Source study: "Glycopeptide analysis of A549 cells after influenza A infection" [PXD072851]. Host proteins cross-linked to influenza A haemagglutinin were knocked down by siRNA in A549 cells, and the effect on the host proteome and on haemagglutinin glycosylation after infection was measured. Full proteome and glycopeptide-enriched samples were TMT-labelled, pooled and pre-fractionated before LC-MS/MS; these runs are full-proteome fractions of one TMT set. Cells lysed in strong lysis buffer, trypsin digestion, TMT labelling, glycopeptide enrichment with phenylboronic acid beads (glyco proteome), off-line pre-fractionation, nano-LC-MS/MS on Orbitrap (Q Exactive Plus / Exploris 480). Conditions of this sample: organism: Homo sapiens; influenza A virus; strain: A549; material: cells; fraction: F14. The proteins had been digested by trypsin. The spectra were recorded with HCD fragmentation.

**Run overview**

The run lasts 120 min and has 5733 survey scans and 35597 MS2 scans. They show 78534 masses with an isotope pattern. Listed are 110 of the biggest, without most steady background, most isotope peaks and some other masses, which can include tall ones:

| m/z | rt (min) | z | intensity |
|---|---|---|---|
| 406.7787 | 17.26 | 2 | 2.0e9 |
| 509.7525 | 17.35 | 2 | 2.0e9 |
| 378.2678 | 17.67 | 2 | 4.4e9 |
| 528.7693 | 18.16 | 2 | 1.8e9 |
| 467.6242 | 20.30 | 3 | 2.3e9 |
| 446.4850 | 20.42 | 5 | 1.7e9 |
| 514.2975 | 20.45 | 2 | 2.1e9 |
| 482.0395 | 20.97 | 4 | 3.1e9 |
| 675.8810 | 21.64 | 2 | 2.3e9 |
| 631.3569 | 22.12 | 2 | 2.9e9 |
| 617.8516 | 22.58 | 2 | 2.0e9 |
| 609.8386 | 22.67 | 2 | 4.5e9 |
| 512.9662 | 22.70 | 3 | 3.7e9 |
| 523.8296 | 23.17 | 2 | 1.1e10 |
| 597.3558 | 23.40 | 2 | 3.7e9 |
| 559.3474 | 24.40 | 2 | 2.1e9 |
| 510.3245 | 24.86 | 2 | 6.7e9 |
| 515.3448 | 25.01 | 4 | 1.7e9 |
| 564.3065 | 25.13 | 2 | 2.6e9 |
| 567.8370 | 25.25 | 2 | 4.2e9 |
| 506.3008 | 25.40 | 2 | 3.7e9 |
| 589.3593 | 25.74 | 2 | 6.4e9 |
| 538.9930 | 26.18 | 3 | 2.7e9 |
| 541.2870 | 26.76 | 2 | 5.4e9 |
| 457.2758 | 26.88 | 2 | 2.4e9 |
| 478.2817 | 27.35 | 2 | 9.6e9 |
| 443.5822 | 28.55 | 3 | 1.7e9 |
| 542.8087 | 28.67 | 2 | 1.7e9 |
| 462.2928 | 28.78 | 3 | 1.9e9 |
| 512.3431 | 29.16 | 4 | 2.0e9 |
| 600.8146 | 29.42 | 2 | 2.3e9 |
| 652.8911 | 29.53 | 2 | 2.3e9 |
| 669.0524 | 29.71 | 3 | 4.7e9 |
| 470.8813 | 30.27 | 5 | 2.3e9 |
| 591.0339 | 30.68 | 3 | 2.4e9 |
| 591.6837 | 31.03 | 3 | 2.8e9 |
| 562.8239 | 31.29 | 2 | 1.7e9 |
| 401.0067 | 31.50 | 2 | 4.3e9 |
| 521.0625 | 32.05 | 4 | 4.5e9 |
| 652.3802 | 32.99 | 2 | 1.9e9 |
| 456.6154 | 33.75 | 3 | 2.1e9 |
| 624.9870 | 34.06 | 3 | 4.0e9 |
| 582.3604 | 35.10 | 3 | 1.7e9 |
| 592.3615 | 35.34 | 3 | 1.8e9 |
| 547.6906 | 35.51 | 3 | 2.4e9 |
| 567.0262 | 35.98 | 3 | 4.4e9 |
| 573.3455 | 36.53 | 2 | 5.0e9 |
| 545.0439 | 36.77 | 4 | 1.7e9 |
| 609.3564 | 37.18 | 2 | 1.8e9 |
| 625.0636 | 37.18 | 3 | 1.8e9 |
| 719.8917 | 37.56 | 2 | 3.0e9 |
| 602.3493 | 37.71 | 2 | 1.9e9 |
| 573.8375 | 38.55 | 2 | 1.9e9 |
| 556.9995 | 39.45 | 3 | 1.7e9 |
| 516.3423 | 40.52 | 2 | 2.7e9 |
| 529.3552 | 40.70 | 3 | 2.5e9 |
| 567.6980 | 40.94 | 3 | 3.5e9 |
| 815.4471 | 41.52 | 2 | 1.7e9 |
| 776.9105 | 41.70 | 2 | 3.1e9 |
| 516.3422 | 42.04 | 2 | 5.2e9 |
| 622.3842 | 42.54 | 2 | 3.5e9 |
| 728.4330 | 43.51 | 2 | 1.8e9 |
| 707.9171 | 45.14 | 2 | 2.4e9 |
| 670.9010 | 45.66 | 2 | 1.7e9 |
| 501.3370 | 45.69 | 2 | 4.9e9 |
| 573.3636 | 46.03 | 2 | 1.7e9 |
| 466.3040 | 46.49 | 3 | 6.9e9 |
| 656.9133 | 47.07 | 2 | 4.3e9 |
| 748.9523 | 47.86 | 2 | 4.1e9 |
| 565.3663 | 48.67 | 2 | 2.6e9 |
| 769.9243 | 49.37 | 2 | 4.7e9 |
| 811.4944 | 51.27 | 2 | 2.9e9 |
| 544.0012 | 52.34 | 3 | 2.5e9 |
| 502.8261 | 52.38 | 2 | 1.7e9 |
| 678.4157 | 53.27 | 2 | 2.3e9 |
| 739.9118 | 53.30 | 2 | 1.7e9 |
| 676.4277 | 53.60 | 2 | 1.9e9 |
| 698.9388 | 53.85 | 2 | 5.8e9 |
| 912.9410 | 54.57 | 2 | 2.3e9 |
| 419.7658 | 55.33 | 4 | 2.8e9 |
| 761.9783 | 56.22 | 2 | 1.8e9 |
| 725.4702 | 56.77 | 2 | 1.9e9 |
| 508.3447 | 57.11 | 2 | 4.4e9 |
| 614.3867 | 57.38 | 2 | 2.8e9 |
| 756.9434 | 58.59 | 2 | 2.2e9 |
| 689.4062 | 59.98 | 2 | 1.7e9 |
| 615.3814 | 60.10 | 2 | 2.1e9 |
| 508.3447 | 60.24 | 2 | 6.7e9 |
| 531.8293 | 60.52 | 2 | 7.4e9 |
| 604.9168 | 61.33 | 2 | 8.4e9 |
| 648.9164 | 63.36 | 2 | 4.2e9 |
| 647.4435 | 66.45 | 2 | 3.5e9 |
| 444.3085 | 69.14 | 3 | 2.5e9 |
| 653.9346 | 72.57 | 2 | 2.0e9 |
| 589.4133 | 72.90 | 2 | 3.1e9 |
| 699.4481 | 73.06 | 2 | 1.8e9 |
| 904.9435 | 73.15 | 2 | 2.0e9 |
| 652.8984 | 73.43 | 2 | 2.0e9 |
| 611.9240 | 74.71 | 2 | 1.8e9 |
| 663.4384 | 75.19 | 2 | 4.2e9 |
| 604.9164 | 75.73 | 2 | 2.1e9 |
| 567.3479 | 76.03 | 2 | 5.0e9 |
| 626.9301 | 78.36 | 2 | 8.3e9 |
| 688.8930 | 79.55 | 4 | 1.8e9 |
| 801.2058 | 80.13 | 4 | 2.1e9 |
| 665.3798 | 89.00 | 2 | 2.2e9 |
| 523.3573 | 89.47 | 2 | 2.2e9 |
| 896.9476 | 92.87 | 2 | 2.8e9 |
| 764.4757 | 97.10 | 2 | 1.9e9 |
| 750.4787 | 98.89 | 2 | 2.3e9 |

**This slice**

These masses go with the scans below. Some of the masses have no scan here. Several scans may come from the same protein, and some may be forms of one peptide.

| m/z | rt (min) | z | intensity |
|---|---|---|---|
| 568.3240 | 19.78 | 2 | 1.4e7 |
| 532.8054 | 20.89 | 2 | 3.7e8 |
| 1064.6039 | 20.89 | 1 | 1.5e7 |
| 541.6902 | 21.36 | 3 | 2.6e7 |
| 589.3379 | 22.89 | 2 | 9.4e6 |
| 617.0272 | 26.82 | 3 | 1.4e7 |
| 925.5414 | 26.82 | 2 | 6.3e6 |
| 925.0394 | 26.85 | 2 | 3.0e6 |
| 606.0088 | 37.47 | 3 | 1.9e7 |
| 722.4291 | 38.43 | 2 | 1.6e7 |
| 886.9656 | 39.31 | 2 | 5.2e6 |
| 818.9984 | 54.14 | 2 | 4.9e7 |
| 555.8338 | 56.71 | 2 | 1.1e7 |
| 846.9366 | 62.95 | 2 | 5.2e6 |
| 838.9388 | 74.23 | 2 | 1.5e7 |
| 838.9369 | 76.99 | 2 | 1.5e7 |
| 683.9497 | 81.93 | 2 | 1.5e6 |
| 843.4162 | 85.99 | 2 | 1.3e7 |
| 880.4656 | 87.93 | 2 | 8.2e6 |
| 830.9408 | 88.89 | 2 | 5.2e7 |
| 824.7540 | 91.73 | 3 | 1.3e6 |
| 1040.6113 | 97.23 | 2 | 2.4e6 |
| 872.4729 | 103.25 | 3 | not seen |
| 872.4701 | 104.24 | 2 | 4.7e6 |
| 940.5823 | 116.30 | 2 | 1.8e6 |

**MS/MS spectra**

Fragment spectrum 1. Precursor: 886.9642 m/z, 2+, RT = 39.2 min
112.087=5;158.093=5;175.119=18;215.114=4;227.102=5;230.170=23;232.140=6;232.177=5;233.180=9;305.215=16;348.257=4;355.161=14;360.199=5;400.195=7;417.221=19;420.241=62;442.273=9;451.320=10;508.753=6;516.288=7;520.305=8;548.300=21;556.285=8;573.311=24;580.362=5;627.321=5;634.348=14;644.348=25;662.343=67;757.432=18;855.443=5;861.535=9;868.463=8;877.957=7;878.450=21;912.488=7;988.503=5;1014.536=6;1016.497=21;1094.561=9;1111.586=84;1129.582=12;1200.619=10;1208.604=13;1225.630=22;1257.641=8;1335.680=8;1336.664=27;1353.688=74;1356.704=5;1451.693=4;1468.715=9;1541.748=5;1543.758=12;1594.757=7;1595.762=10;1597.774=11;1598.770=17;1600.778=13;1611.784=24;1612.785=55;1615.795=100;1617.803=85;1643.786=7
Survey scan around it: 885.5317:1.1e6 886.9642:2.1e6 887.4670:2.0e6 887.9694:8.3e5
Top candidate: (tmtpro)-DQNPEQLAGVGQGR (99%)
Source protein: Protein timeless homolog (TIMELESS, Q9UNS1)
Labelled peaks: 112.087 [imm R-NH3], 158.093 [y1-NH3+], 175.119 [y1+], 215.114 [y2-NH3+], 227.102 [int PE], 232.140 [y2+], 305.215 [intact tag], 355.161 [int PEQ], 360.199 [y3+], 400.195 [y4-NH3+], 417.221 [y4+], 420.241 [b1+], 516.288 [y5+], 520.305 [a2+], 548.300 [b2+], 556.285 [y6-NH3+], 573.311 [y6+], 627.321 [y7-NH3+], 634.348 [a3+], 644.348 [y7+], 662.343 [b3+], 757.432 [y8+], 868.463 [y9-NH3+], 877.957 [prec-H2O++], 878.450 [prec-NH3++], 988.503 [a6+], 1014.536 [y10+], 1016.497 [b6+], 1094.561 [y11-NH3+], 1111.586 [y11+], 1129.582 [b7+], 1200.619 [b8+], 1208.604 [y12-NH3+], 1225.630 [y12+], 1257.641 [b9+], 1335.680 [y13-H2O+], 1336.664 [y13-NH3+], 1353.688 [y13+], 1356.704 [b10+]

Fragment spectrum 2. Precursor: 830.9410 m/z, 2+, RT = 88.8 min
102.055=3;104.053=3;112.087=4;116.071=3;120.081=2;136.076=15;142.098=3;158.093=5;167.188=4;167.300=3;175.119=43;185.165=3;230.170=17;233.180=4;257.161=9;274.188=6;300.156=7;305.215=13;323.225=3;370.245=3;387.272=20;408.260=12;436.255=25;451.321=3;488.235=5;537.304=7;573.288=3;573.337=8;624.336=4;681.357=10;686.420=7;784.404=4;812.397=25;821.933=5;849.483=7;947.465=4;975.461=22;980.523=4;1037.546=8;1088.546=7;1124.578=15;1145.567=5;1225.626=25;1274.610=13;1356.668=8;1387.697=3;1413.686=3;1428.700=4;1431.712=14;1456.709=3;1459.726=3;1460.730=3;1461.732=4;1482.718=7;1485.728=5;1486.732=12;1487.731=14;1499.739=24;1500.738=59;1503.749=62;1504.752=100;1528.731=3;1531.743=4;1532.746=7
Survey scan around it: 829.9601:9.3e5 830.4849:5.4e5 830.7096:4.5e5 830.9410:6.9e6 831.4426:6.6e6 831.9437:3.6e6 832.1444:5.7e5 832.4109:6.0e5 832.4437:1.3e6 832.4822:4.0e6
Top candidate: (tmtpro)-MTSGMYLGEIVR (99%)
Source protein: Hexokinase HKDC1 (HKDC1, Q2TB90)
Labelled peaks: 102.055 [imm E], 104.053 [imm M], 112.087 [imm R-NH3], 136.076 [imm Y], 158.093 [y1-NH3+], 175.119 [y1+], 257.161 [y2-NH3+], 274.188 [y2+], 300.156 [int LGE], 305.215 [intact tag], 370.245 [y3-NH3+], 387.272 [y3+], 408.260 [a1+], 436.255 [b1+], 537.304 [b2+], 573.337 [y5+], 624.336 [b3+], 681.357 [b4+], 686.420 [y6+], 784.404 [a5+], 812.397 [b5+], 821.933 [prec-H2O++], 849.483 [y7+], 947.465 [a6+], 975.461 [b6+], 980.523 [y8+], 1037.546 [y9+], 1088.546 [b7+], 1124.578 [y10+], 1145.567 [b8+], 1225.626 [y11+], 1274.610 [b9+], 1387.697 [b10+]

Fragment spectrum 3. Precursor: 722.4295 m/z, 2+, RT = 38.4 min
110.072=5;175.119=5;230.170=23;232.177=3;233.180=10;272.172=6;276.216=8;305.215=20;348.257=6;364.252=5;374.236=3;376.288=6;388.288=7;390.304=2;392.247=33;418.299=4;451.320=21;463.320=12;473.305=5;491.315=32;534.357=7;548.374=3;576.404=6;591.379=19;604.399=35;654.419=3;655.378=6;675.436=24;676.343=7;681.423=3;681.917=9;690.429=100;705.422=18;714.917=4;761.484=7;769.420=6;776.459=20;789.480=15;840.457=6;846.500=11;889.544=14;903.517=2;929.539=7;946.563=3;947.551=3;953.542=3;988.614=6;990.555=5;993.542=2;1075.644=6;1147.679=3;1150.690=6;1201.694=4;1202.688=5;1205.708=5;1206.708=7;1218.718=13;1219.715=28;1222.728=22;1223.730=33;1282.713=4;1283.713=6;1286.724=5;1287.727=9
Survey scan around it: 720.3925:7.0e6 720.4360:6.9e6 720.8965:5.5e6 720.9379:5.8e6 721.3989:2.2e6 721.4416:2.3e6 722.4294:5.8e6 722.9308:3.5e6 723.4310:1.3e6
Top candidate: (tmtpro)-SVLANGM(ox)K(tmtpro) (99%)
Source protein: Probable arginine--tRNA ligase, mitochondrial (RARS2, Q5T160)
Labelled peaks: 305.215 [intact tag], 364.252 [a1+], 392.247 [b1+], 451.320 [y1+], 463.320 [a2+], 473.305 [b2-H2O+], 491.315 [b2+], 534.357 [y2-CH4SO+], 576.404 [a3+], 591.379 [y3-CH4SO+], 604.399 [b3+], 655.378 [y3+], 675.436 [b4+], 690.429 [prec-CH4SO++], 705.422 [y4-CH4SO+], 761.484 [a5+], 769.420 [y4+], 776.459 [y5-CH4SO+], 789.480 [b5+], 840.457 [y5+], 846.500 [b6+], 889.544 [y6-CH4SO+], 929.539 [b7-CH4SO+], 953.542 [y6+], 988.614 [y7-CH4SO+], 993.542 [b7+]

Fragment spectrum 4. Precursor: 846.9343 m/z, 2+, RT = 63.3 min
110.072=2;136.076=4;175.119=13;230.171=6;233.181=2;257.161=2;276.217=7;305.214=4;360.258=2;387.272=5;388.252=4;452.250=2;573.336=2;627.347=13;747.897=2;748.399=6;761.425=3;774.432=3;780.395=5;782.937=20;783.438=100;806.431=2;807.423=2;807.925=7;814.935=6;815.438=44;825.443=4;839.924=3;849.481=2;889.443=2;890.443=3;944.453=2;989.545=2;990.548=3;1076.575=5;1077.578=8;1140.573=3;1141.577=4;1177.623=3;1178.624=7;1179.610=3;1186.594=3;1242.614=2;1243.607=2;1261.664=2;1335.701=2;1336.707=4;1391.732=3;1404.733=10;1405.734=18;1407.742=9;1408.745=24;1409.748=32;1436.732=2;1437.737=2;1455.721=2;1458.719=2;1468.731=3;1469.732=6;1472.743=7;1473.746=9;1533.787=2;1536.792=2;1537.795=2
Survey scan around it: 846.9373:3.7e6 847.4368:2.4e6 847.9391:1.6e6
Relative to scan 2, this peptide measures about 31.99 Da heavier. Shared peaks include that scan's y1+, y3+, y5+ and y7+.
Top candidate: (tmtpro)-M(ox)TSGM(ox)YLGEIVR (90%)
Source protein: Hexokinase HKDC1 (HKDC1, Q2TB90)
Labelled peaks: 136.076 [imm Y], 175.119 [y1+], 257.161 [y2-NH3+], 305.214 [intact tag], 387.272 [y3+], 452.250 [b1+], 573.336 [y5+], 814.935 [prec-CH4SO++], 849.481 [y7+], 989.545 [y9-CH4SO+], 1076.575 [y10-CH4SO+], 1140.573 [y10+], 1177.623 [y11-CH4SO+]

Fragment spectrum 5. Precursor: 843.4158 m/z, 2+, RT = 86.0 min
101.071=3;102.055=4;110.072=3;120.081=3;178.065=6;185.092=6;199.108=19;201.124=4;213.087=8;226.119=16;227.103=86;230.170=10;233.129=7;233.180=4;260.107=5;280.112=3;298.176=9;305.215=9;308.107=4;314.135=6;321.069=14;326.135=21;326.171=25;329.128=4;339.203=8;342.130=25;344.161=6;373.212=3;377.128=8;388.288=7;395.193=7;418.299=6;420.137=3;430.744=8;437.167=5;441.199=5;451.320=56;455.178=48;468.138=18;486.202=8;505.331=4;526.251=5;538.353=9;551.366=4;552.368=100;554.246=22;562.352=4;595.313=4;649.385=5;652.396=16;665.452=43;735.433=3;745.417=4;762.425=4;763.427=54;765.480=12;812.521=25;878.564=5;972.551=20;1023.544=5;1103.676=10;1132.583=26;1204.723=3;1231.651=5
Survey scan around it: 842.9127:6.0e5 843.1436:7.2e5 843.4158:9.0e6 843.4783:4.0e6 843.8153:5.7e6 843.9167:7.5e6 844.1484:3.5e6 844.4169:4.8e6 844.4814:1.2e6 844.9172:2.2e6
Top candidate: (ac)-ADPEVC(cam)C(cam)FITK(tmtpro) (99%)
Source protein: Zinc finger CCCH-type antiviral protein 1 (ZC3HAV1, Q7Z2W4)
Labelled peaks: 102.055 [imm E], 120.081 [imm F], 185.092 [int DP-CO], 199.108 [int PE-CO], 213.087 [int DP], 227.103 [int PE], 260.107 [int VC(cam)], 280.112 [int C(cam)F-CO], 305.215 [intact tag], 308.107 [int C(cam)F], 321.069 [int C(cam)C(cam)], 326.135 [b3+], 326.171 [int PEV], 342.130 [int DPE], 420.137 [int VC(cam)C(cam)], 437.167 [b4-H2O+], 441.199 [int DPEV], 451.320 [y1+], 455.178 [b4+], 468.138 [int C(cam)C(cam)F], 486.202 [int PEVC(cam)], 526.251 [a5+], 552.368 [y2+], 554.246 [b5+], 665.452 [y3+], 812.521 [y4+], 972.551 [y5+], 1132.583 [y6+], 1231.651 [y7+]

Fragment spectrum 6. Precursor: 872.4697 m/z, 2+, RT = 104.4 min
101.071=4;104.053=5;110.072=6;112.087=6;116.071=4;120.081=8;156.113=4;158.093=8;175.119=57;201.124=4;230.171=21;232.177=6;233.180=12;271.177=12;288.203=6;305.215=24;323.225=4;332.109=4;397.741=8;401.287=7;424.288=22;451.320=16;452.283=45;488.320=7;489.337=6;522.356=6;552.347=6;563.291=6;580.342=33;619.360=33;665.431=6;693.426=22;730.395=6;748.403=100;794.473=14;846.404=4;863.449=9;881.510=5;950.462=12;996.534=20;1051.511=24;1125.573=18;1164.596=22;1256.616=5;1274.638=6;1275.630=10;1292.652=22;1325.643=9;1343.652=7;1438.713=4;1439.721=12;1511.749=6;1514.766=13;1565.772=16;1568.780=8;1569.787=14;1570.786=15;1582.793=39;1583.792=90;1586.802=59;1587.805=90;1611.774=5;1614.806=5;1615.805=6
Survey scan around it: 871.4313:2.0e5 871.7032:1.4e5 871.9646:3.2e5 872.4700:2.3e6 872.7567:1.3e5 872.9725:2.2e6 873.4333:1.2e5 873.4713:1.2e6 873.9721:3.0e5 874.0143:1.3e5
Top candidate: (tmtpro)-FQLTSDEMSLLR (99%)
Source protein: Conserved oligomeric Golgi complex subunit 6 (COG6, Q9Y2V7)
Labelled peaks: 101.071 [imm Q], 104.053 [imm M], 112.087 [imm R-NH3], 120.081 [imm F], 158.093 [y1-NH3+], 175.119 [y1+], 201.124 [int SL], 271.177 [y2-NH3+], 288.203 [y2+], 305.215 [intact tag], 332.109 [int SDE], 401.287 [y3+], 424.288 [a1+], 452.283 [b1+], 488.320 [y4+], 552.347 [a2+], 580.342 [b2+], 619.360 [y5+], 665.431 [a3+], 693.426 [b3+], 730.395 [y6-H2O+], 748.403 [y6+], 794.473 [b4+], 846.404 [y7-NH3+], 881.510 [b5+], 950.462 [y8+], 996.534 [b6+], 1051.511 [y9+], 1125.573 [b7+], 1164.596 [y10+], 1256.616 [b8+], 1274.638 [y11-H2O+], 1275.630 [y11-NH3+], 1292.652 [y11+], 1325.643 [b9-H2O+], 1343.652 [b9+], 1438.713 [b10-H2O+]

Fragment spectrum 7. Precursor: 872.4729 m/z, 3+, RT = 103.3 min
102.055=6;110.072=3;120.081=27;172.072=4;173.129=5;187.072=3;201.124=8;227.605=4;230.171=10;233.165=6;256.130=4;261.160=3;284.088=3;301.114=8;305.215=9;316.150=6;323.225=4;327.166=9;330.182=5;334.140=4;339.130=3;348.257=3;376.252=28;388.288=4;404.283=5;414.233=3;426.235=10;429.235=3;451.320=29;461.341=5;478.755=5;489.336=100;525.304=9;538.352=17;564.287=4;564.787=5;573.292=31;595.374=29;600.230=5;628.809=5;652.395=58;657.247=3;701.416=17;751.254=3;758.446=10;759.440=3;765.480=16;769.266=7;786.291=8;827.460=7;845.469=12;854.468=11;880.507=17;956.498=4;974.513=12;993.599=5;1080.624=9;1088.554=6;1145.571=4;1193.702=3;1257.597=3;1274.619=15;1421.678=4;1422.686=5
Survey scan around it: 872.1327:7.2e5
Top candidate: (tmtpro)-AIPDGSENGEFLSLDLGGSK(tmtpro) with an M+1 precursor (99%)
Source protein: Hexokinase HKDC1 (HKDC1, Q2TB90)
Labelled peaks: 102.055 [imm E], 120.081 [imm F], 172.072 [int NG], 173.129 [int LS-CO], 187.072 [int GE], 201.124 [int LS], 233.165 [int FL-CO], 261.160 [int FL], 301.114 [int ENG], 305.215 [intact tag], 316.150 [int SLD], 334.140 [int GEF], 348.257 [a1+], 376.252 [b1+], 429.235 [int LSLD], 451.320 [y1+], 461.341 [a2+], 489.336 [b2+], 538.352 [y2+], 595.374 [y3+], 600.230 [int PDGSEN], 652.395 [y4+], 701.416 [b4+], 765.480 [y5+], 827.460 [b6-H2O+], 845.469 [b6+], 880.507 [y6+], 956.498 [b7-H2O+], 974.513 [b7+], 993.599 [y7+], 1080.624 [y8+], 1088.554 [b8+], 1145.571 [b9+], 1193.702 [y9+], 1257.597 [b10-NH3+], 1274.619 [b10+], 1421.678 [b11+], 1422.686 [b11+ M+1]

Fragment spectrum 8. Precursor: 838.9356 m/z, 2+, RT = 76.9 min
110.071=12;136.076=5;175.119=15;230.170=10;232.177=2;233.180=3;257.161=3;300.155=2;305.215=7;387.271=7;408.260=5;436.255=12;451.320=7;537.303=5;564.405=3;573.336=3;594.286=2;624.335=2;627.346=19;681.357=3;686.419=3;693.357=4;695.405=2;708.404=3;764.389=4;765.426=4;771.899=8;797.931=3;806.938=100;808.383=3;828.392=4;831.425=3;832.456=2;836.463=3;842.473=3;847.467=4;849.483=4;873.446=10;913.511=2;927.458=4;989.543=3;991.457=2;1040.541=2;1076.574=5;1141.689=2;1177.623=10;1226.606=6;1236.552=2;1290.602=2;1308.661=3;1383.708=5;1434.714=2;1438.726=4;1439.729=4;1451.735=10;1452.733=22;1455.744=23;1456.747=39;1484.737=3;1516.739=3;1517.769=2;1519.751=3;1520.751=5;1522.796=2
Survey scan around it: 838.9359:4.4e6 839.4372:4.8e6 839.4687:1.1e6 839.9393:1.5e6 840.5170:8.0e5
Compared with scan 4, the neutral mass is about 16.00 Da lighter. Shared peaks include scan 4's y1+, y3+, y5+ and y7+. Moved by the same mass: that scan's b1+ to 436.255.
Top candidate: (tmtpro)-MTSGM(ox)YLGEIVR (99%)
Source protein: Hexokinase HKDC1 (HKDC1, Q2TB90)
Labelled peaks: 136.076 [imm Y], 175.119 [y1+], 257.161 [y2-NH3+], 305.215 [intact tag], 387.271 [y3+], 408.260 [a1+], 436.255 [b1+], 537.303 [b2+], 573.336 [y5+], 624.335 [b3+], 681.357 [b4+], 686.419 [y6+], 764.389 [b5-CH4SO+], 806.938 [prec-CH4SO++], 828.392 [b5+], 832.456 [y7-NH3+], 849.483 [y7+], 927.458 [b6-CH4SO+], 989.543 [y9-CH4SO+], 991.457 [b6+], 1040.541 [b7-CH4SO+], 1076.574 [y10-CH4SO+], 1177.623 [y11-CH4SO+], 1226.606 [b9-CH4SO+], 1290.602 [b9+], 1484.737 [b11-H2O+]
Likely interfering peptide: (tmtpro)-GYGLFAGPC(cam)K(tmtpro) (2+, m/z 839.47): 451.320 [y1+], 695.405 [b4+], 708.404 [y3+], 765.426 [y4+], 836.463 [y5+], 842.473 [b5+], 913.511 [b6+]

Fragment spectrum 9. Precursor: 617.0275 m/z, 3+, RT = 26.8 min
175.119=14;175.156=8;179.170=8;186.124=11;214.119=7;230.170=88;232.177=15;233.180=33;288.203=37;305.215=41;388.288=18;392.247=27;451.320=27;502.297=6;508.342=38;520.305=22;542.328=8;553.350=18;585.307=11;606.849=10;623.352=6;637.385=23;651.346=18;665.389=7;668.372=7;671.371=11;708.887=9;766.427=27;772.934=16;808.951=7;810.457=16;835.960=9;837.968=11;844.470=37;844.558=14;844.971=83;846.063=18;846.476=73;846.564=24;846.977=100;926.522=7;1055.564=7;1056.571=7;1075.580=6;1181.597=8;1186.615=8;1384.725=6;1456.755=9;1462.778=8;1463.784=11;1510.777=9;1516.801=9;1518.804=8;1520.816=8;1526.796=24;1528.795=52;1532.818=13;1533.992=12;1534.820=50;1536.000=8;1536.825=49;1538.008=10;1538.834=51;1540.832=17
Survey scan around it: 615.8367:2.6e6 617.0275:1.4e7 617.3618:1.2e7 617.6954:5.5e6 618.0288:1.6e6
Top candidate: (tmtpro)-SQMK(tmtpro)EEGK(tmtpro) (99%)
Source protein: Zinc finger CCCH-type antiviral protein 1 (ZC3HAV1, Q7Z2W4)
Labelled peaks: 305.215 [intact tag], 392.247 [b1+], 451.320 [y1+], 502.297 [b2-H2O+], 508.342 [y2+], 520.305 [b2+], 542.328 [b4++], 606.849 [b5++], 623.352 [a3+], 637.385 [y3+], 651.346 [b3+], 665.389 [y6++], 671.371 [b6++], 766.427 [y4+]

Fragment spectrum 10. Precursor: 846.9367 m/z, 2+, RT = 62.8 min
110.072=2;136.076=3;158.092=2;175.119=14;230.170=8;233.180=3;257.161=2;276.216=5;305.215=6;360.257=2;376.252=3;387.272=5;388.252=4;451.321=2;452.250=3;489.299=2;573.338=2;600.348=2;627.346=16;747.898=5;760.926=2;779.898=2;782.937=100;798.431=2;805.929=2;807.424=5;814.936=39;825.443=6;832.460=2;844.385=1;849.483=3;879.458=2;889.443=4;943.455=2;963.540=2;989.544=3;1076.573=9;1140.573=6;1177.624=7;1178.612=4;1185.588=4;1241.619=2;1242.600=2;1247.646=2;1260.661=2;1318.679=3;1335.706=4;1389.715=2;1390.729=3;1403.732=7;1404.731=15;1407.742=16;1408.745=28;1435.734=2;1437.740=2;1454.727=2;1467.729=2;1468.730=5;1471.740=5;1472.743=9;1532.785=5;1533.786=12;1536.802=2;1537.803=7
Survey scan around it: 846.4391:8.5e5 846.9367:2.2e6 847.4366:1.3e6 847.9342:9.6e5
Same precursor as scan 4. Shared peaks include that scan's b1+, y1+, y3+, y5+, y7+ and y10+.
Top candidate: (tmtpro)-M(ox)TSGM(ox)YLGEIVR (90%)
Source protein: Hexokinase HKDC1 (HKDC1, Q2TB90)
Labelled peaks: 136.076 [imm Y], 158.092 [y1-NH3+], 175.119 [y1+], 257.161 [y2-NH3+], 305.215 [intact tag], 387.272 [y3+], 452.250 [b1+], 489.299 [b2-CH4SO+], 573.338 [y5+], 814.936 [prec-CH4SO++], 832.460 [y7-NH3+], 844.385 [b5+], 849.483 [y7+], 943.455 [b6-CH4SO+], 989.544 [y9-CH4SO+], 1076.573 [y10-CH4SO+], 1140.573 [y10+], 1177.624 [y11-CH4SO+], 1241.619 [y11+], 1242.600 [b9-CH4SO+]

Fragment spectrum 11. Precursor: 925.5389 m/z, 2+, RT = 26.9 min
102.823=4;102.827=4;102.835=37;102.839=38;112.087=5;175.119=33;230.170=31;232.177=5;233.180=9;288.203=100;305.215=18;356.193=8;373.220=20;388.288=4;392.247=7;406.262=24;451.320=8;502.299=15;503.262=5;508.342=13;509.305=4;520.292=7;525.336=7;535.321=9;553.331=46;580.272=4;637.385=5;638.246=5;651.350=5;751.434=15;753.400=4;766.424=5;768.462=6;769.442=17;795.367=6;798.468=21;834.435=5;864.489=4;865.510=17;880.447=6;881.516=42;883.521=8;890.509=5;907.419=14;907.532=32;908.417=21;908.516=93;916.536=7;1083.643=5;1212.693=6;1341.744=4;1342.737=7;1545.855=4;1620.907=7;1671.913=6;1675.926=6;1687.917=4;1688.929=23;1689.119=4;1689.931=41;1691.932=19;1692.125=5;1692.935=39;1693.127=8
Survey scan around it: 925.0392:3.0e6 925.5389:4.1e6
Top candidate: (tmtpro)-SQMK(tmtpro)EEGK(tmtpro) with an M+1 precursor (85%)
Source protein: Zinc finger CCCH-type antiviral protein 1 (ZC3HAV1, Q7Z2W4)
Labelled peaks: 305.215 [intact tag], 392.247 [b1+], 451.320 [y1+], 502.299 [b2-H2O+], 508.342 [y2+], 637.385 [y3+], 651.350 [b3+], 766.424 [y4+], 1083.643 [b4+], 1212.693 [b5+], 1341.744 [b6+], 1342.737 [b6+ M+1]

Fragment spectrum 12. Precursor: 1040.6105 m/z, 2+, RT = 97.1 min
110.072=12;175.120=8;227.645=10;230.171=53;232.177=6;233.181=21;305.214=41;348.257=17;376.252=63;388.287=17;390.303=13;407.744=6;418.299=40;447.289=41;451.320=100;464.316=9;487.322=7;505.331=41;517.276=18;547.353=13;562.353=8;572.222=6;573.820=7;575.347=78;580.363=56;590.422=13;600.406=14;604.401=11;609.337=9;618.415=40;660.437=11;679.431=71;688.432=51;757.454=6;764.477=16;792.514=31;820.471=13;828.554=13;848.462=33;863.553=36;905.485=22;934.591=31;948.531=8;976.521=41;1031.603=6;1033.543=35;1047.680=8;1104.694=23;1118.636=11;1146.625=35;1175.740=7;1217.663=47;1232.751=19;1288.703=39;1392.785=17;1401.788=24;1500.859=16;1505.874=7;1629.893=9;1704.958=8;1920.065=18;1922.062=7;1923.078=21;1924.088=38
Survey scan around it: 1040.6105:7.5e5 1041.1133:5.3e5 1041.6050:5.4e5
Top candidate: (tmtpro)-AAQLC(cam)GAGLAAIVEK(tmtpro) (99%)
Source protein: Hexokinase HKDC1 (HKDC1, Q2TB90)
Labelled peaks: 305.214 [intact tag], 348.257 [a1+], 376.252 [b1+], 447.289 [b2+], 451.320 [y1+], 547.353 [a3+], 562.353 [y2-H2O+], 575.347 [b3+], 580.363 [y2+], 660.437 [a4+], 679.431 [y3+], 688.432 [b4+], 792.514 [y4+], 820.471 [a5+], 848.462 [b5+], 863.553 [y5+], 905.485 [b6+], 934.591 [y6+], 948.531 [a7+], 976.521 [b7+], 1031.603 [prec-H2O++], 1033.543 [b8+], 1047.680 [y7+], 1104.694 [y8+], 1118.636 [a9+], 1146.625 [b9+], 1175.740 [y9+], 1217.663 [b10+], 1232.751 [y10+], 1288.703 [b11+], 1392.785 [y11+], 1401.788 [b12+], 1500.859 [b13+], 1505.874 [y12+], 1629.893 [b14+], 1704.958 [y14+]

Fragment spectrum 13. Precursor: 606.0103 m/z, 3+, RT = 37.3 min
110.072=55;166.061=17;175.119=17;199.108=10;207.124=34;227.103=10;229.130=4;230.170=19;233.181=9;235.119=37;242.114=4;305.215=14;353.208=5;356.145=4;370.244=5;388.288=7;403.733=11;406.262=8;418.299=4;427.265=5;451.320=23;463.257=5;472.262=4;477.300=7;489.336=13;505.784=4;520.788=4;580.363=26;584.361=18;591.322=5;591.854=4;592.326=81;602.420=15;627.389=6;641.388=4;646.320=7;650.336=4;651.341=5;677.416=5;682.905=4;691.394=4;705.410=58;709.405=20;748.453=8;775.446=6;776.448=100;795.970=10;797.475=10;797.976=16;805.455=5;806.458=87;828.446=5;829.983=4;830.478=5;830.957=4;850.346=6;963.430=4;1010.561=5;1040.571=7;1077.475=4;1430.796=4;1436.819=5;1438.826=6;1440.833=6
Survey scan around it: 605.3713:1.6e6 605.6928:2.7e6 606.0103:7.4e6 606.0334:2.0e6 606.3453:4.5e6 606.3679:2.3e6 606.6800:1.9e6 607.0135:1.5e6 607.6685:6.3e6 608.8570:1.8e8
Top candidate: (tmtpro)-TADLAPHPEEK(tmtpro) (99%)
Source protein: Calcium uptake protein 1, mitochondrial (MICU1, Q9BPX6)
Labelled peaks: 110.072 [imm H], 199.108 [int PE-CO], 207.124 [int PH-CO], 227.103 [int PE], 235.119 [int PH], 305.215 [intact tag], 356.145 [int PEE], 403.733 [y4++], 406.262 [b1+], 451.320 [y1+], 463.257 [y5-H2O++], 472.262 [y5++], 477.300 [b2+], 505.784 [b7++], 520.788 [y6++], 580.363 [y2+], 592.326 [b3+], 677.416 [a4+], 691.394 [y3-H2O+], 705.410 [b4+], 709.405 [y3+], 748.453 [a5+], 776.448 [b5+], 806.458 [y4+], 1010.561 [b7+], 1040.571 [y6+]

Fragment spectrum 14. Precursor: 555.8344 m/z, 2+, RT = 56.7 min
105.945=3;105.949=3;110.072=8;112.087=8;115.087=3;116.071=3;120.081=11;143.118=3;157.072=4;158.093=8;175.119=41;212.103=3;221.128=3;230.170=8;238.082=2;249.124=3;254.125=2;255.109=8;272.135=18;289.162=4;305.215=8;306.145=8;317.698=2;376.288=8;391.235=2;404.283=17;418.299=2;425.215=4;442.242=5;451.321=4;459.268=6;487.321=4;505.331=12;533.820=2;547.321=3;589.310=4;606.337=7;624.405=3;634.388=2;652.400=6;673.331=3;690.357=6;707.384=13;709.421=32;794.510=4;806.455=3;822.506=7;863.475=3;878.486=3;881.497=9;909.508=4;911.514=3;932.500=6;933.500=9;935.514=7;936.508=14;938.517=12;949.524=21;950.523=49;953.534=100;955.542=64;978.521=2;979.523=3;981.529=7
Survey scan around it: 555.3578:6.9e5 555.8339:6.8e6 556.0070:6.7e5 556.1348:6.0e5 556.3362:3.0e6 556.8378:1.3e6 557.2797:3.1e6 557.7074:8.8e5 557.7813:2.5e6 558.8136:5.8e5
Top candidate: (tmtpro)-VTFGLNR (99%)
Source protein: Ribosomal RNA processing protein 1 homolog B (RRP1B, Q14684)
Labelled peaks: 112.087 [imm R-NH3], 120.081 [imm F], 158.093 [y1-NH3+], 175.119 [y1+], 272.135 [y2-NH3+], 289.162 [y2+], 305.215 [intact tag], 306.145 [int TFG], 376.288 [a1+], 404.283 [b1+], 442.242 [y4-NH3+], 459.268 [y4+], 487.321 [b2-H2O+], 505.331 [b2+], 547.321 [prec-NH3++], 589.310 [y5-NH3+], 606.337 [y5+], 624.405 [a3+], 634.388 [b3-H2O+], 652.400 [b3+], 690.357 [y6-NH3+], 707.384 [y6+], 709.421 [b4+], 794.510 [a5+], 822.506 [b5+]

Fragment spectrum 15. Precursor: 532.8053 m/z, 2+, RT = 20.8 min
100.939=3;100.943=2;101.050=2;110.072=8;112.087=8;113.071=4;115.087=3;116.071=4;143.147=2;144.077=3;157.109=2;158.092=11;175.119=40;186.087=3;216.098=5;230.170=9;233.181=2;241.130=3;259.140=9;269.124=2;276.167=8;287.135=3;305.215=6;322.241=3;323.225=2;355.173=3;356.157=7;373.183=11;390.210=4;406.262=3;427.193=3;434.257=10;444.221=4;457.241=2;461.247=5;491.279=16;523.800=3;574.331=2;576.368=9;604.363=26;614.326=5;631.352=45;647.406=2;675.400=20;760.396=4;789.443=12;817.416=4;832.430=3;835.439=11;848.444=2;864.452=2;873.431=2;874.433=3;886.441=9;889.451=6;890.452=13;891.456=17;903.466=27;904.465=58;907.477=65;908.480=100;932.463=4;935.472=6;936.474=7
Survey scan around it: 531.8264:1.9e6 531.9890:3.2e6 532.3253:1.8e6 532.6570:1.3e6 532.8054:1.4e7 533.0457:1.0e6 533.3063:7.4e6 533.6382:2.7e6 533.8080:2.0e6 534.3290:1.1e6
Top candidate: (tmtpro)-EGLANTR (99%)
Source protein: Hexokinase HKDC1 (HKDC1, Q2TB90)
Labelled peaks: 112.087 [imm R-NH3], 157.109 [y1-H2O+], 158.092 [y1-NH3+], 175.119 [y1+], 259.140 [y2-NH3+], 269.124 [int ANT-H2O], 276.167 [y2+], 287.135 [int ANT], 305.215 [intact tag], 373.183 [y3-NH3+], 390.210 [y3+], 406.262 [a1+], 434.257 [b1+], 444.221 [y4-NH3+], 461.247 [y4+], 491.279 [b2+], 523.800 [prec-H2O++], 574.331 [y5+], 576.368 [a3+], 604.363 [b3+], 614.326 [y6-NH3+], 631.352 [y6+], 647.406 [a4+], 675.400 [b4+], 789.443 [b5+]

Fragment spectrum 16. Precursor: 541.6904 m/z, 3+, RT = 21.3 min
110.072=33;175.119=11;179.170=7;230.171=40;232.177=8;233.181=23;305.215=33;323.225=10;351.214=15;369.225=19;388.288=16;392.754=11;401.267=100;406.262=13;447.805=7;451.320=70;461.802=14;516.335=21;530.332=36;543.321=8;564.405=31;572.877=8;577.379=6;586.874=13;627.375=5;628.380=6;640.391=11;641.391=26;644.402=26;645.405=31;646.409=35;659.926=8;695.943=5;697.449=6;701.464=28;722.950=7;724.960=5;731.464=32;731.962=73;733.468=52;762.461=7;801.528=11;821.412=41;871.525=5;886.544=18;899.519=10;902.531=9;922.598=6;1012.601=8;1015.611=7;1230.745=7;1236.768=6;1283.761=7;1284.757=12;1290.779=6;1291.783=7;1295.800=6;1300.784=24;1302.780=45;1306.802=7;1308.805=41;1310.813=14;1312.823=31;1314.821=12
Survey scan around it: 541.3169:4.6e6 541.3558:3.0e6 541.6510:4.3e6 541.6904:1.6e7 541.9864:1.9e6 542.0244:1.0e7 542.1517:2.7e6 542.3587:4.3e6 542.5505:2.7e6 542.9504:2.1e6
Top candidate: unidentified

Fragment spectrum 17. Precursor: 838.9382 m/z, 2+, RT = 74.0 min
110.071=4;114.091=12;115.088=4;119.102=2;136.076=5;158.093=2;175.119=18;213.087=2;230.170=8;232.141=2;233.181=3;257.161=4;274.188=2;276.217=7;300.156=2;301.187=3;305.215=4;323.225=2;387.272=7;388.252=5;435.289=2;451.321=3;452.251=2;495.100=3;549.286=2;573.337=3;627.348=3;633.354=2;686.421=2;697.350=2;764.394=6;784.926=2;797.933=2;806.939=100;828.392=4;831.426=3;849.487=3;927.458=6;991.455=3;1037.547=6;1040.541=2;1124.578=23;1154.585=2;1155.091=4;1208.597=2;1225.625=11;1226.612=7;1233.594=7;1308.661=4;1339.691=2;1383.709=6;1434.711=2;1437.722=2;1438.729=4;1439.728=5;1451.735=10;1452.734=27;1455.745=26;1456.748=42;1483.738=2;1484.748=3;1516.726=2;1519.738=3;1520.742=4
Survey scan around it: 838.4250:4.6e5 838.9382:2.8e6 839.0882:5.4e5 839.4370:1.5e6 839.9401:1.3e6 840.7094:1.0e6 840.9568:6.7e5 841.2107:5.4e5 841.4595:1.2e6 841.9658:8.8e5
Same precursor as scan 8, but 3 min earlier. A modification may sit on another residue here, which would move the fragments between the two sites. Recurring here: that scan's b5+, b6+, y1+, y3+, y5+, y6+ and y7+.
Top candidate: (tmtpro)-M(ox)TSGMYLGEIVR (99%)
Source protein: Hexokinase HKDC1 (HKDC1, Q2TB90)
Labelled peaks: 136.076 [imm Y], 158.093 [y1-NH3+], 175.119 [y1+], 257.161 [y2-NH3+], 274.188 [y2+], 300.156 [int LGE], 305.215 [intact tag], 387.272 [y3+], 452.251 [b1+], 573.337 [y5+], 633.354 [b4-CH4SO+], 686.421 [y6+], 697.350 [b4+], 764.394 [b5-CH4SO+], 806.939 [prec-CH4SO++], 828.392 [b5+], 849.487 [y7+], 927.458 [b6-CH4SO+], 991.455 [b6+], 1037.547 [y9+], 1040.541 [b7-CH4SO+], 1124.578 [y10+], 1208.597 [y11-NH3+], 1225.625 [y11+], 1226.612 [b9-CH4SO+], 1339.691 [b10-CH4SO+], 1484.748 [b11-H2O+]

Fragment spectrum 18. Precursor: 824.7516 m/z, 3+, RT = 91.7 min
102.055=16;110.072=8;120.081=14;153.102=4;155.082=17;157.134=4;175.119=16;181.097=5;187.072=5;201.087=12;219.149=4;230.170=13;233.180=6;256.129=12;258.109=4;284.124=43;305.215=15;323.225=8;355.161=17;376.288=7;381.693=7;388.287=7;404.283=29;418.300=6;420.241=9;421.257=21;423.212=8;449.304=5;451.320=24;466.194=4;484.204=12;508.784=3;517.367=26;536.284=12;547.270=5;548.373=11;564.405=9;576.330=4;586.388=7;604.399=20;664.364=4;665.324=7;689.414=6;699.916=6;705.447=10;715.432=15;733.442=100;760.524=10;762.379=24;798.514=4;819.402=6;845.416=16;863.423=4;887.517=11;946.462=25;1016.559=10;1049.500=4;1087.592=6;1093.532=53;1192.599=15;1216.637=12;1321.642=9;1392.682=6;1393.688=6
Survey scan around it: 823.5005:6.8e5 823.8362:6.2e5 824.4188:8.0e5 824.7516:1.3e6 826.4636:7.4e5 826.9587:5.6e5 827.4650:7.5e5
Top candidate: (tmtpro)-VISEPGEAEVFM(ox)TPEDFVR (99%)
Source protein: Calcium uptake protein 1, mitochondrial (MICU1, Q9BPX6)
Labelled peaks: 102.055 [imm E], 120.081 [imm F], 155.082 [int PG], 175.119 [y1+], 187.072 [int GE], 201.087 [int EA], 258.109 [int GEA], 284.124 [int EPG], 305.215 [intact tag], 355.161 [int PGEA], 376.288 [a1+], 381.693 [y6++], 404.283 [b1+], 421.257 [y3+], 423.212 [y7-H2O++], 484.204 [int PGEAE], 517.367 [b2+], 536.284 [y4+], 586.388 [b3-H2O+], 604.399 [b3+], 665.324 [y5+], 705.447 [a4+], 715.432 [b4-H2O+], 733.442 [b4+], 762.379 [y6+], 845.416 [y7-H2O+], 863.423 [y7+], 887.517 [b6+], 946.462 [y8-CH4SO+], 1016.559 [b7+], 1087.592 [b8+], 1093.532 [y9-CH4SO+], 1192.599 [y10-CH4SO+], 1216.637 [b9+], 1321.642 [y11-CH4SO+], 1392.682 [y12-CH4SO+], 1393.688 [y12-CH4SO+ M+1]

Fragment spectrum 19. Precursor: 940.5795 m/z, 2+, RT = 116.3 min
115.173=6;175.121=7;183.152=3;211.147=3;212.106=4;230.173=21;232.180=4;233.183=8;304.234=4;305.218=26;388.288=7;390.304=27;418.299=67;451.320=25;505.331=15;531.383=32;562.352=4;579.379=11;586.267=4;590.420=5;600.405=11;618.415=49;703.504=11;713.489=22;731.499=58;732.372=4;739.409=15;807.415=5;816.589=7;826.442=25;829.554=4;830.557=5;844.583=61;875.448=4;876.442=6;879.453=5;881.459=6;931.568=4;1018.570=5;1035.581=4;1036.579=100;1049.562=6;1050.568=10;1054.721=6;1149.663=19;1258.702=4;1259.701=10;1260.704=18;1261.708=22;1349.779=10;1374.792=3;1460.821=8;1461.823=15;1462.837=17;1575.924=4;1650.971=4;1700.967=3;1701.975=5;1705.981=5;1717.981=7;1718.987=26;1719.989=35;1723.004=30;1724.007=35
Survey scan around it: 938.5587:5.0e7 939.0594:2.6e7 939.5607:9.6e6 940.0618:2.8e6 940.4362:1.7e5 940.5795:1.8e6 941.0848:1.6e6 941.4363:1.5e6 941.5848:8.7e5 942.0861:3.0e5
Top candidate: (tmtpro)-LLSLLPLSC(cam)QK(tmtpro) (99%)
Source protein: Sodium-dependent multivitamin transporter (SLC5A6, Q9Y289)
Labelled peaks: 390.304 [a1+], 418.299 [b1+], 451.320 [y1+], 531.383 [b2+], 562.352 [y2-NH3+], 579.379 [y2+], 586.267 [int PLSC(cam)Q], 590.420 [a3+], 600.405 [b3-H2O+], 618.415 [b3+], 703.504 [a4+], 713.489 [b4-H2O+], 731.499 [b4+], 739.409 [y3+], 816.589 [a5+], 826.442 [y4+], 844.583 [b5+], 931.568 [prec-H2O++], 1018.570 [y6-H2O+], 1036.579 [y6+], 1054.721 [b7+], 1149.663 [y7+], 1349.779 [y9+]

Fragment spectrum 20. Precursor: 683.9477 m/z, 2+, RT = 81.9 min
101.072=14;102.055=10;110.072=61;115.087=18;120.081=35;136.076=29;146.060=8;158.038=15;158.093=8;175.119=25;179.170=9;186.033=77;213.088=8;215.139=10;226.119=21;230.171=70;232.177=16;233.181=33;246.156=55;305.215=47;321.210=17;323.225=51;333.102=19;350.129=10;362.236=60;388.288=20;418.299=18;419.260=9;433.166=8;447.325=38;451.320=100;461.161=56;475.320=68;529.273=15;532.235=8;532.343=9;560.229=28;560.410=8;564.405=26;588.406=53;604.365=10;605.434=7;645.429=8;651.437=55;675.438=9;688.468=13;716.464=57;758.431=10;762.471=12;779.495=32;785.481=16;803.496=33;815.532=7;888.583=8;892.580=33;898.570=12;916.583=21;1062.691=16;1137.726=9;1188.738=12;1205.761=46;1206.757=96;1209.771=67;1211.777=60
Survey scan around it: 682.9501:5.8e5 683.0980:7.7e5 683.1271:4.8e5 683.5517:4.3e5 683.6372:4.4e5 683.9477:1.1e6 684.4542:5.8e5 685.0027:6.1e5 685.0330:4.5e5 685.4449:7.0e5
Top candidate: (tmtpro)-GILQSLK(tmtpro) (50%); (tmtpro)-GLIQSIK(tmtpro) (50%)
Source protein: Cytosolic carboxypeptidase 1 (AGTPBP1, Q9UPW5) (or a close relative)
Labelled peaks (first sequence): 101.072 [imm Q], 305.215 [intact tag], 362.236 [b1+], 447.325 [a2+], 451.320 [y1+], 475.320 [b2+], 560.410 [a3+], 564.405 [y2+], 588.406 [b3+], 651.437 [y3+], 675.438 [prec-NH3++], 688.468 [a4+], 716.464 [b4+], 762.471 [y4-NH3+], 779.495 [y4+], 785.481 [b5-H2O+], 803.496 [b5+], 888.583 [a6+], 892.580 [y5+], 898.570 [b6-H2O+], 916.583 [b6+]

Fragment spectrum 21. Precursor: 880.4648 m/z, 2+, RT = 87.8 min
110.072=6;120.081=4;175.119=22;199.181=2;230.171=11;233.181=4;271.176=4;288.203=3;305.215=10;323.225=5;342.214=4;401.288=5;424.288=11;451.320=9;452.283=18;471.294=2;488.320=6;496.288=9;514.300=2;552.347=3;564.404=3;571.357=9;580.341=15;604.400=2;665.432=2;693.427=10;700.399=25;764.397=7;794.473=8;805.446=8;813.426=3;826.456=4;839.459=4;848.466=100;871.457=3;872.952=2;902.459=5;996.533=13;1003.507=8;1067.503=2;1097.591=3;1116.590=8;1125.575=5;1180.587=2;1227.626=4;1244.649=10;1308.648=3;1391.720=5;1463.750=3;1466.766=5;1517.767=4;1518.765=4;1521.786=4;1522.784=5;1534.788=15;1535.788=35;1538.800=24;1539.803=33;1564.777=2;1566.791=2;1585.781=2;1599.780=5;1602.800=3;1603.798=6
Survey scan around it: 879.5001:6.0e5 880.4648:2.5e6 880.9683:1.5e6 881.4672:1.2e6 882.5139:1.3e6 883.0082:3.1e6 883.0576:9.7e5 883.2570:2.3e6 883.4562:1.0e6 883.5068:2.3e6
Relative to scan 6, the neutral mass is about 15.99 Da heavier. Shared peaks include that scan's b3+, b4+, b6+, b7+, y1+, y2+, y3+ and y4+. Moved by the same mass: that scan's y6+ to 764.397, y9+ to 1067.503, y10+ to 1180.587, y11+ to 1308.648.
Top candidate: (tmtpro)-FQLTSDEM(ox)SLLR (99%)
Source protein: Conserved oligomeric Golgi complex subunit 6 (COG6, Q9Y2V7)
Labelled peaks: 120.081 [imm F], 175.119 [y1+], 271.176 [y2-NH3+], 288.203 [y2+], 305.215 [intact tag], 401.288 [y3+], 424.288 [a1+], 452.283 [b1+], 471.294 [y4-NH3+], 488.320 [y4+], 552.347 [a2+], 571.357 [y5-CH4SO+], 580.341 [b2+], 665.432 [a3+], 693.427 [b3+], 700.399 [y6-CH4SO+], 764.397 [y6+], 794.473 [b4+], 848.466 [prec-CH4SO++], 871.457 [prec-H2O++], 902.459 [y8-CH4SO+], 996.533 [b6+], 1003.507 [y9-CH4SO+], 1067.503 [y9+], 1116.590 [y10-CH4SO+], 1125.575 [b7+], 1180.587 [y10+], 1244.649 [y11-CH4SO+], 1308.648 [y11+]

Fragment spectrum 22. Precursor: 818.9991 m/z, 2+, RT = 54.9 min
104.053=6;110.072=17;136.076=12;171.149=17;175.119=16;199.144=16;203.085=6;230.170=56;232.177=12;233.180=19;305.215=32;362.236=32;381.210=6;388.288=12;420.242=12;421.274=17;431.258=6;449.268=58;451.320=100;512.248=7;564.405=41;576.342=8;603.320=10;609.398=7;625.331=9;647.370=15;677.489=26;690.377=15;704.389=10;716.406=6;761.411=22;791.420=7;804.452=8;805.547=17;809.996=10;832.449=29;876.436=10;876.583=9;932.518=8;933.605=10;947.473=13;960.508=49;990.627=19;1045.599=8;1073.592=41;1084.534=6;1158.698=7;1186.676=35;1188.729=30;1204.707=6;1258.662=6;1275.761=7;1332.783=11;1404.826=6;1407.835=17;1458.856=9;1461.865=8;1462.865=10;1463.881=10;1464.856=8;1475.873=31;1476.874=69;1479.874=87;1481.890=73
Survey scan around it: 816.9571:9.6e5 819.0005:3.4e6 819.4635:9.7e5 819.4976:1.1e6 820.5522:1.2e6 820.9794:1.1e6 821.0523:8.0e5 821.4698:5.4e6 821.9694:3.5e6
Top candidate: (tmtpro)-GSPTGGAQLLK(tmtpro) (99%)
Source protein: Ribosomal RNA processing protein 1 homolog B (RRP1B, Q14684)
Labelled peaks: 305.215 [intact tag], 362.236 [b1+], 421.274 [a2+], 431.258 [b2-H2O+], 449.268 [b2+], 451.320 [y1+], 512.248 [int PTGGAQ], 564.405 [y2+], 647.370 [b4+], 677.489 [y3+], 704.389 [b5+], 761.411 [b6+], 804.452 [a7+], 805.547 [y4+], 809.996 [prec-H2O++], 832.449 [b7+], 876.583 [y5+], 932.518 [a8+], 933.605 [y6+], 960.508 [b8+], 990.627 [y7+], 1045.599 [a9+], 1073.592 [b9+], 1186.676 [b10+], 1188.729 [y9+], 1275.761 [y10+]

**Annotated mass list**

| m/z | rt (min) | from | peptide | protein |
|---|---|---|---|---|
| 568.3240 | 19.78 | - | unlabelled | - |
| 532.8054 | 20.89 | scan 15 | (tmtpro)-EGLANTR | HKDC1 |
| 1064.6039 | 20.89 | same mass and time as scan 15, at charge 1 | (tmtpro)-EGLANTR | HKDC1 |
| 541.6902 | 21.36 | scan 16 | unlabelled | - |
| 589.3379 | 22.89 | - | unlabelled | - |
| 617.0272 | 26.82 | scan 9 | (tmtpro)-SQMK(tmtpro)EEGK(tmtpro) | ZC3HAV1 |
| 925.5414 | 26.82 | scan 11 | (tmtpro)-SQMK(tmtpro)EEGK(tmtpro) with an M+1 precursor | ZC3HAV1 |
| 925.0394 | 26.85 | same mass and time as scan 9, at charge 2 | (tmtpro)-SQMK(tmtpro)EEGK(tmtpro) | ZC3HAV1 |
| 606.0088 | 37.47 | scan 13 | (tmtpro)-TADLAPHPEEK(tmtpro) | MICU1 |
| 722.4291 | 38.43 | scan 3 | (tmtpro)-SVLANGM(ox)K(tmtpro) | RARS2 |
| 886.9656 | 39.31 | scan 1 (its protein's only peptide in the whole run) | (tmtpro)-DQNPEQLAGVGQGR | TIMELESS (rests on one peptide) |
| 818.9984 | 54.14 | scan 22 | (tmtpro)-GSPTGGAQLLK(tmtpro) | RRP1B |
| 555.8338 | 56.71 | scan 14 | (tmtpro)-VTFGLNR | RRP1B |
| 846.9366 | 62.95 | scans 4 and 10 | (tmtpro)-M(ox)TSGM(ox)YLGEIVR | HKDC1 |
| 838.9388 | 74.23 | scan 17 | (tmtpro)-M(ox)TSGMYLGEIVR | HKDC1 |
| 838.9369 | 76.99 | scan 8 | (tmtpro)-MTSGM(ox)YLGEIVR | HKDC1 |
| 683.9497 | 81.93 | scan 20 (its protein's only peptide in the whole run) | (tmtpro)-GILQSLK(tmtpro) (I or L uncertain) | AGTPBP1 (or a close relative) (rests on one peptide) |
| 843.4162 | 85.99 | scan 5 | (ac)-ADPEVC(cam)C(cam)FITK(tmtpro) | ZC3HAV1 |
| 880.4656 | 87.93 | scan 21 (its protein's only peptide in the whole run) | (tmtpro)-FQLTSDEM(ox)SLLR | COG6 (rests on one peptide) |
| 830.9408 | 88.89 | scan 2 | (tmtpro)-MTSGMYLGEIVR | HKDC1 |
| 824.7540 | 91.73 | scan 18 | (tmtpro)-VISEPGEAEVFM(ox)TPEDFVR | MICU1 |
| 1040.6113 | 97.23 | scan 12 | (tmtpro)-AAQLC(cam)GAGLAAIVEK(tmtpro) | HKDC1 |
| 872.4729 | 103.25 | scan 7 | (tmtpro)-AIPDGSENGEFLSLDLGGSK(tmtpro) with an M+1 precursor | HKDC1 |
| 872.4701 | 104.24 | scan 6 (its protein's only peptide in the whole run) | (tmtpro)-FQLTSDEMSLLR | COG6 (rests on one peptide) |
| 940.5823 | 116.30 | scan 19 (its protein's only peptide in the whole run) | (tmtpro)-LLSLLPLSC(cam)QK(tmtpro) | SLC5A6 (rests on one peptide) |

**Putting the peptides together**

- Scans 2, 4, 7, 8, 10, 12, 15 and 17: 4 peptides of Hexokinase HKDC1 (HKDC1, Q2TB90). These scans cover residues 70-89, 347-353, 743-754 and 829-843 of its 917 residues.
- Scans 5, 9 and 11: 2 peptides of Zinc finger CCCH-type antiviral protein 1 (ZC3HAV1, Q7Z2W4). These scans cover residues 2-12 and 776-783 of its 902 residues.
- Scans 13 and 18: 2 peptides of Calcium uptake protein 1, mitochondrial (MICU1, Q9BPX6). These scans cover residues 89-99 and 136-154 of its 476 residues.
- Scans 14 and 22: 2 peptides of Ribosomal RNA processing protein 1 homolog B (RRP1B, Q14684). These scans cover residues 512-522 and 684-690 of its 758 residues.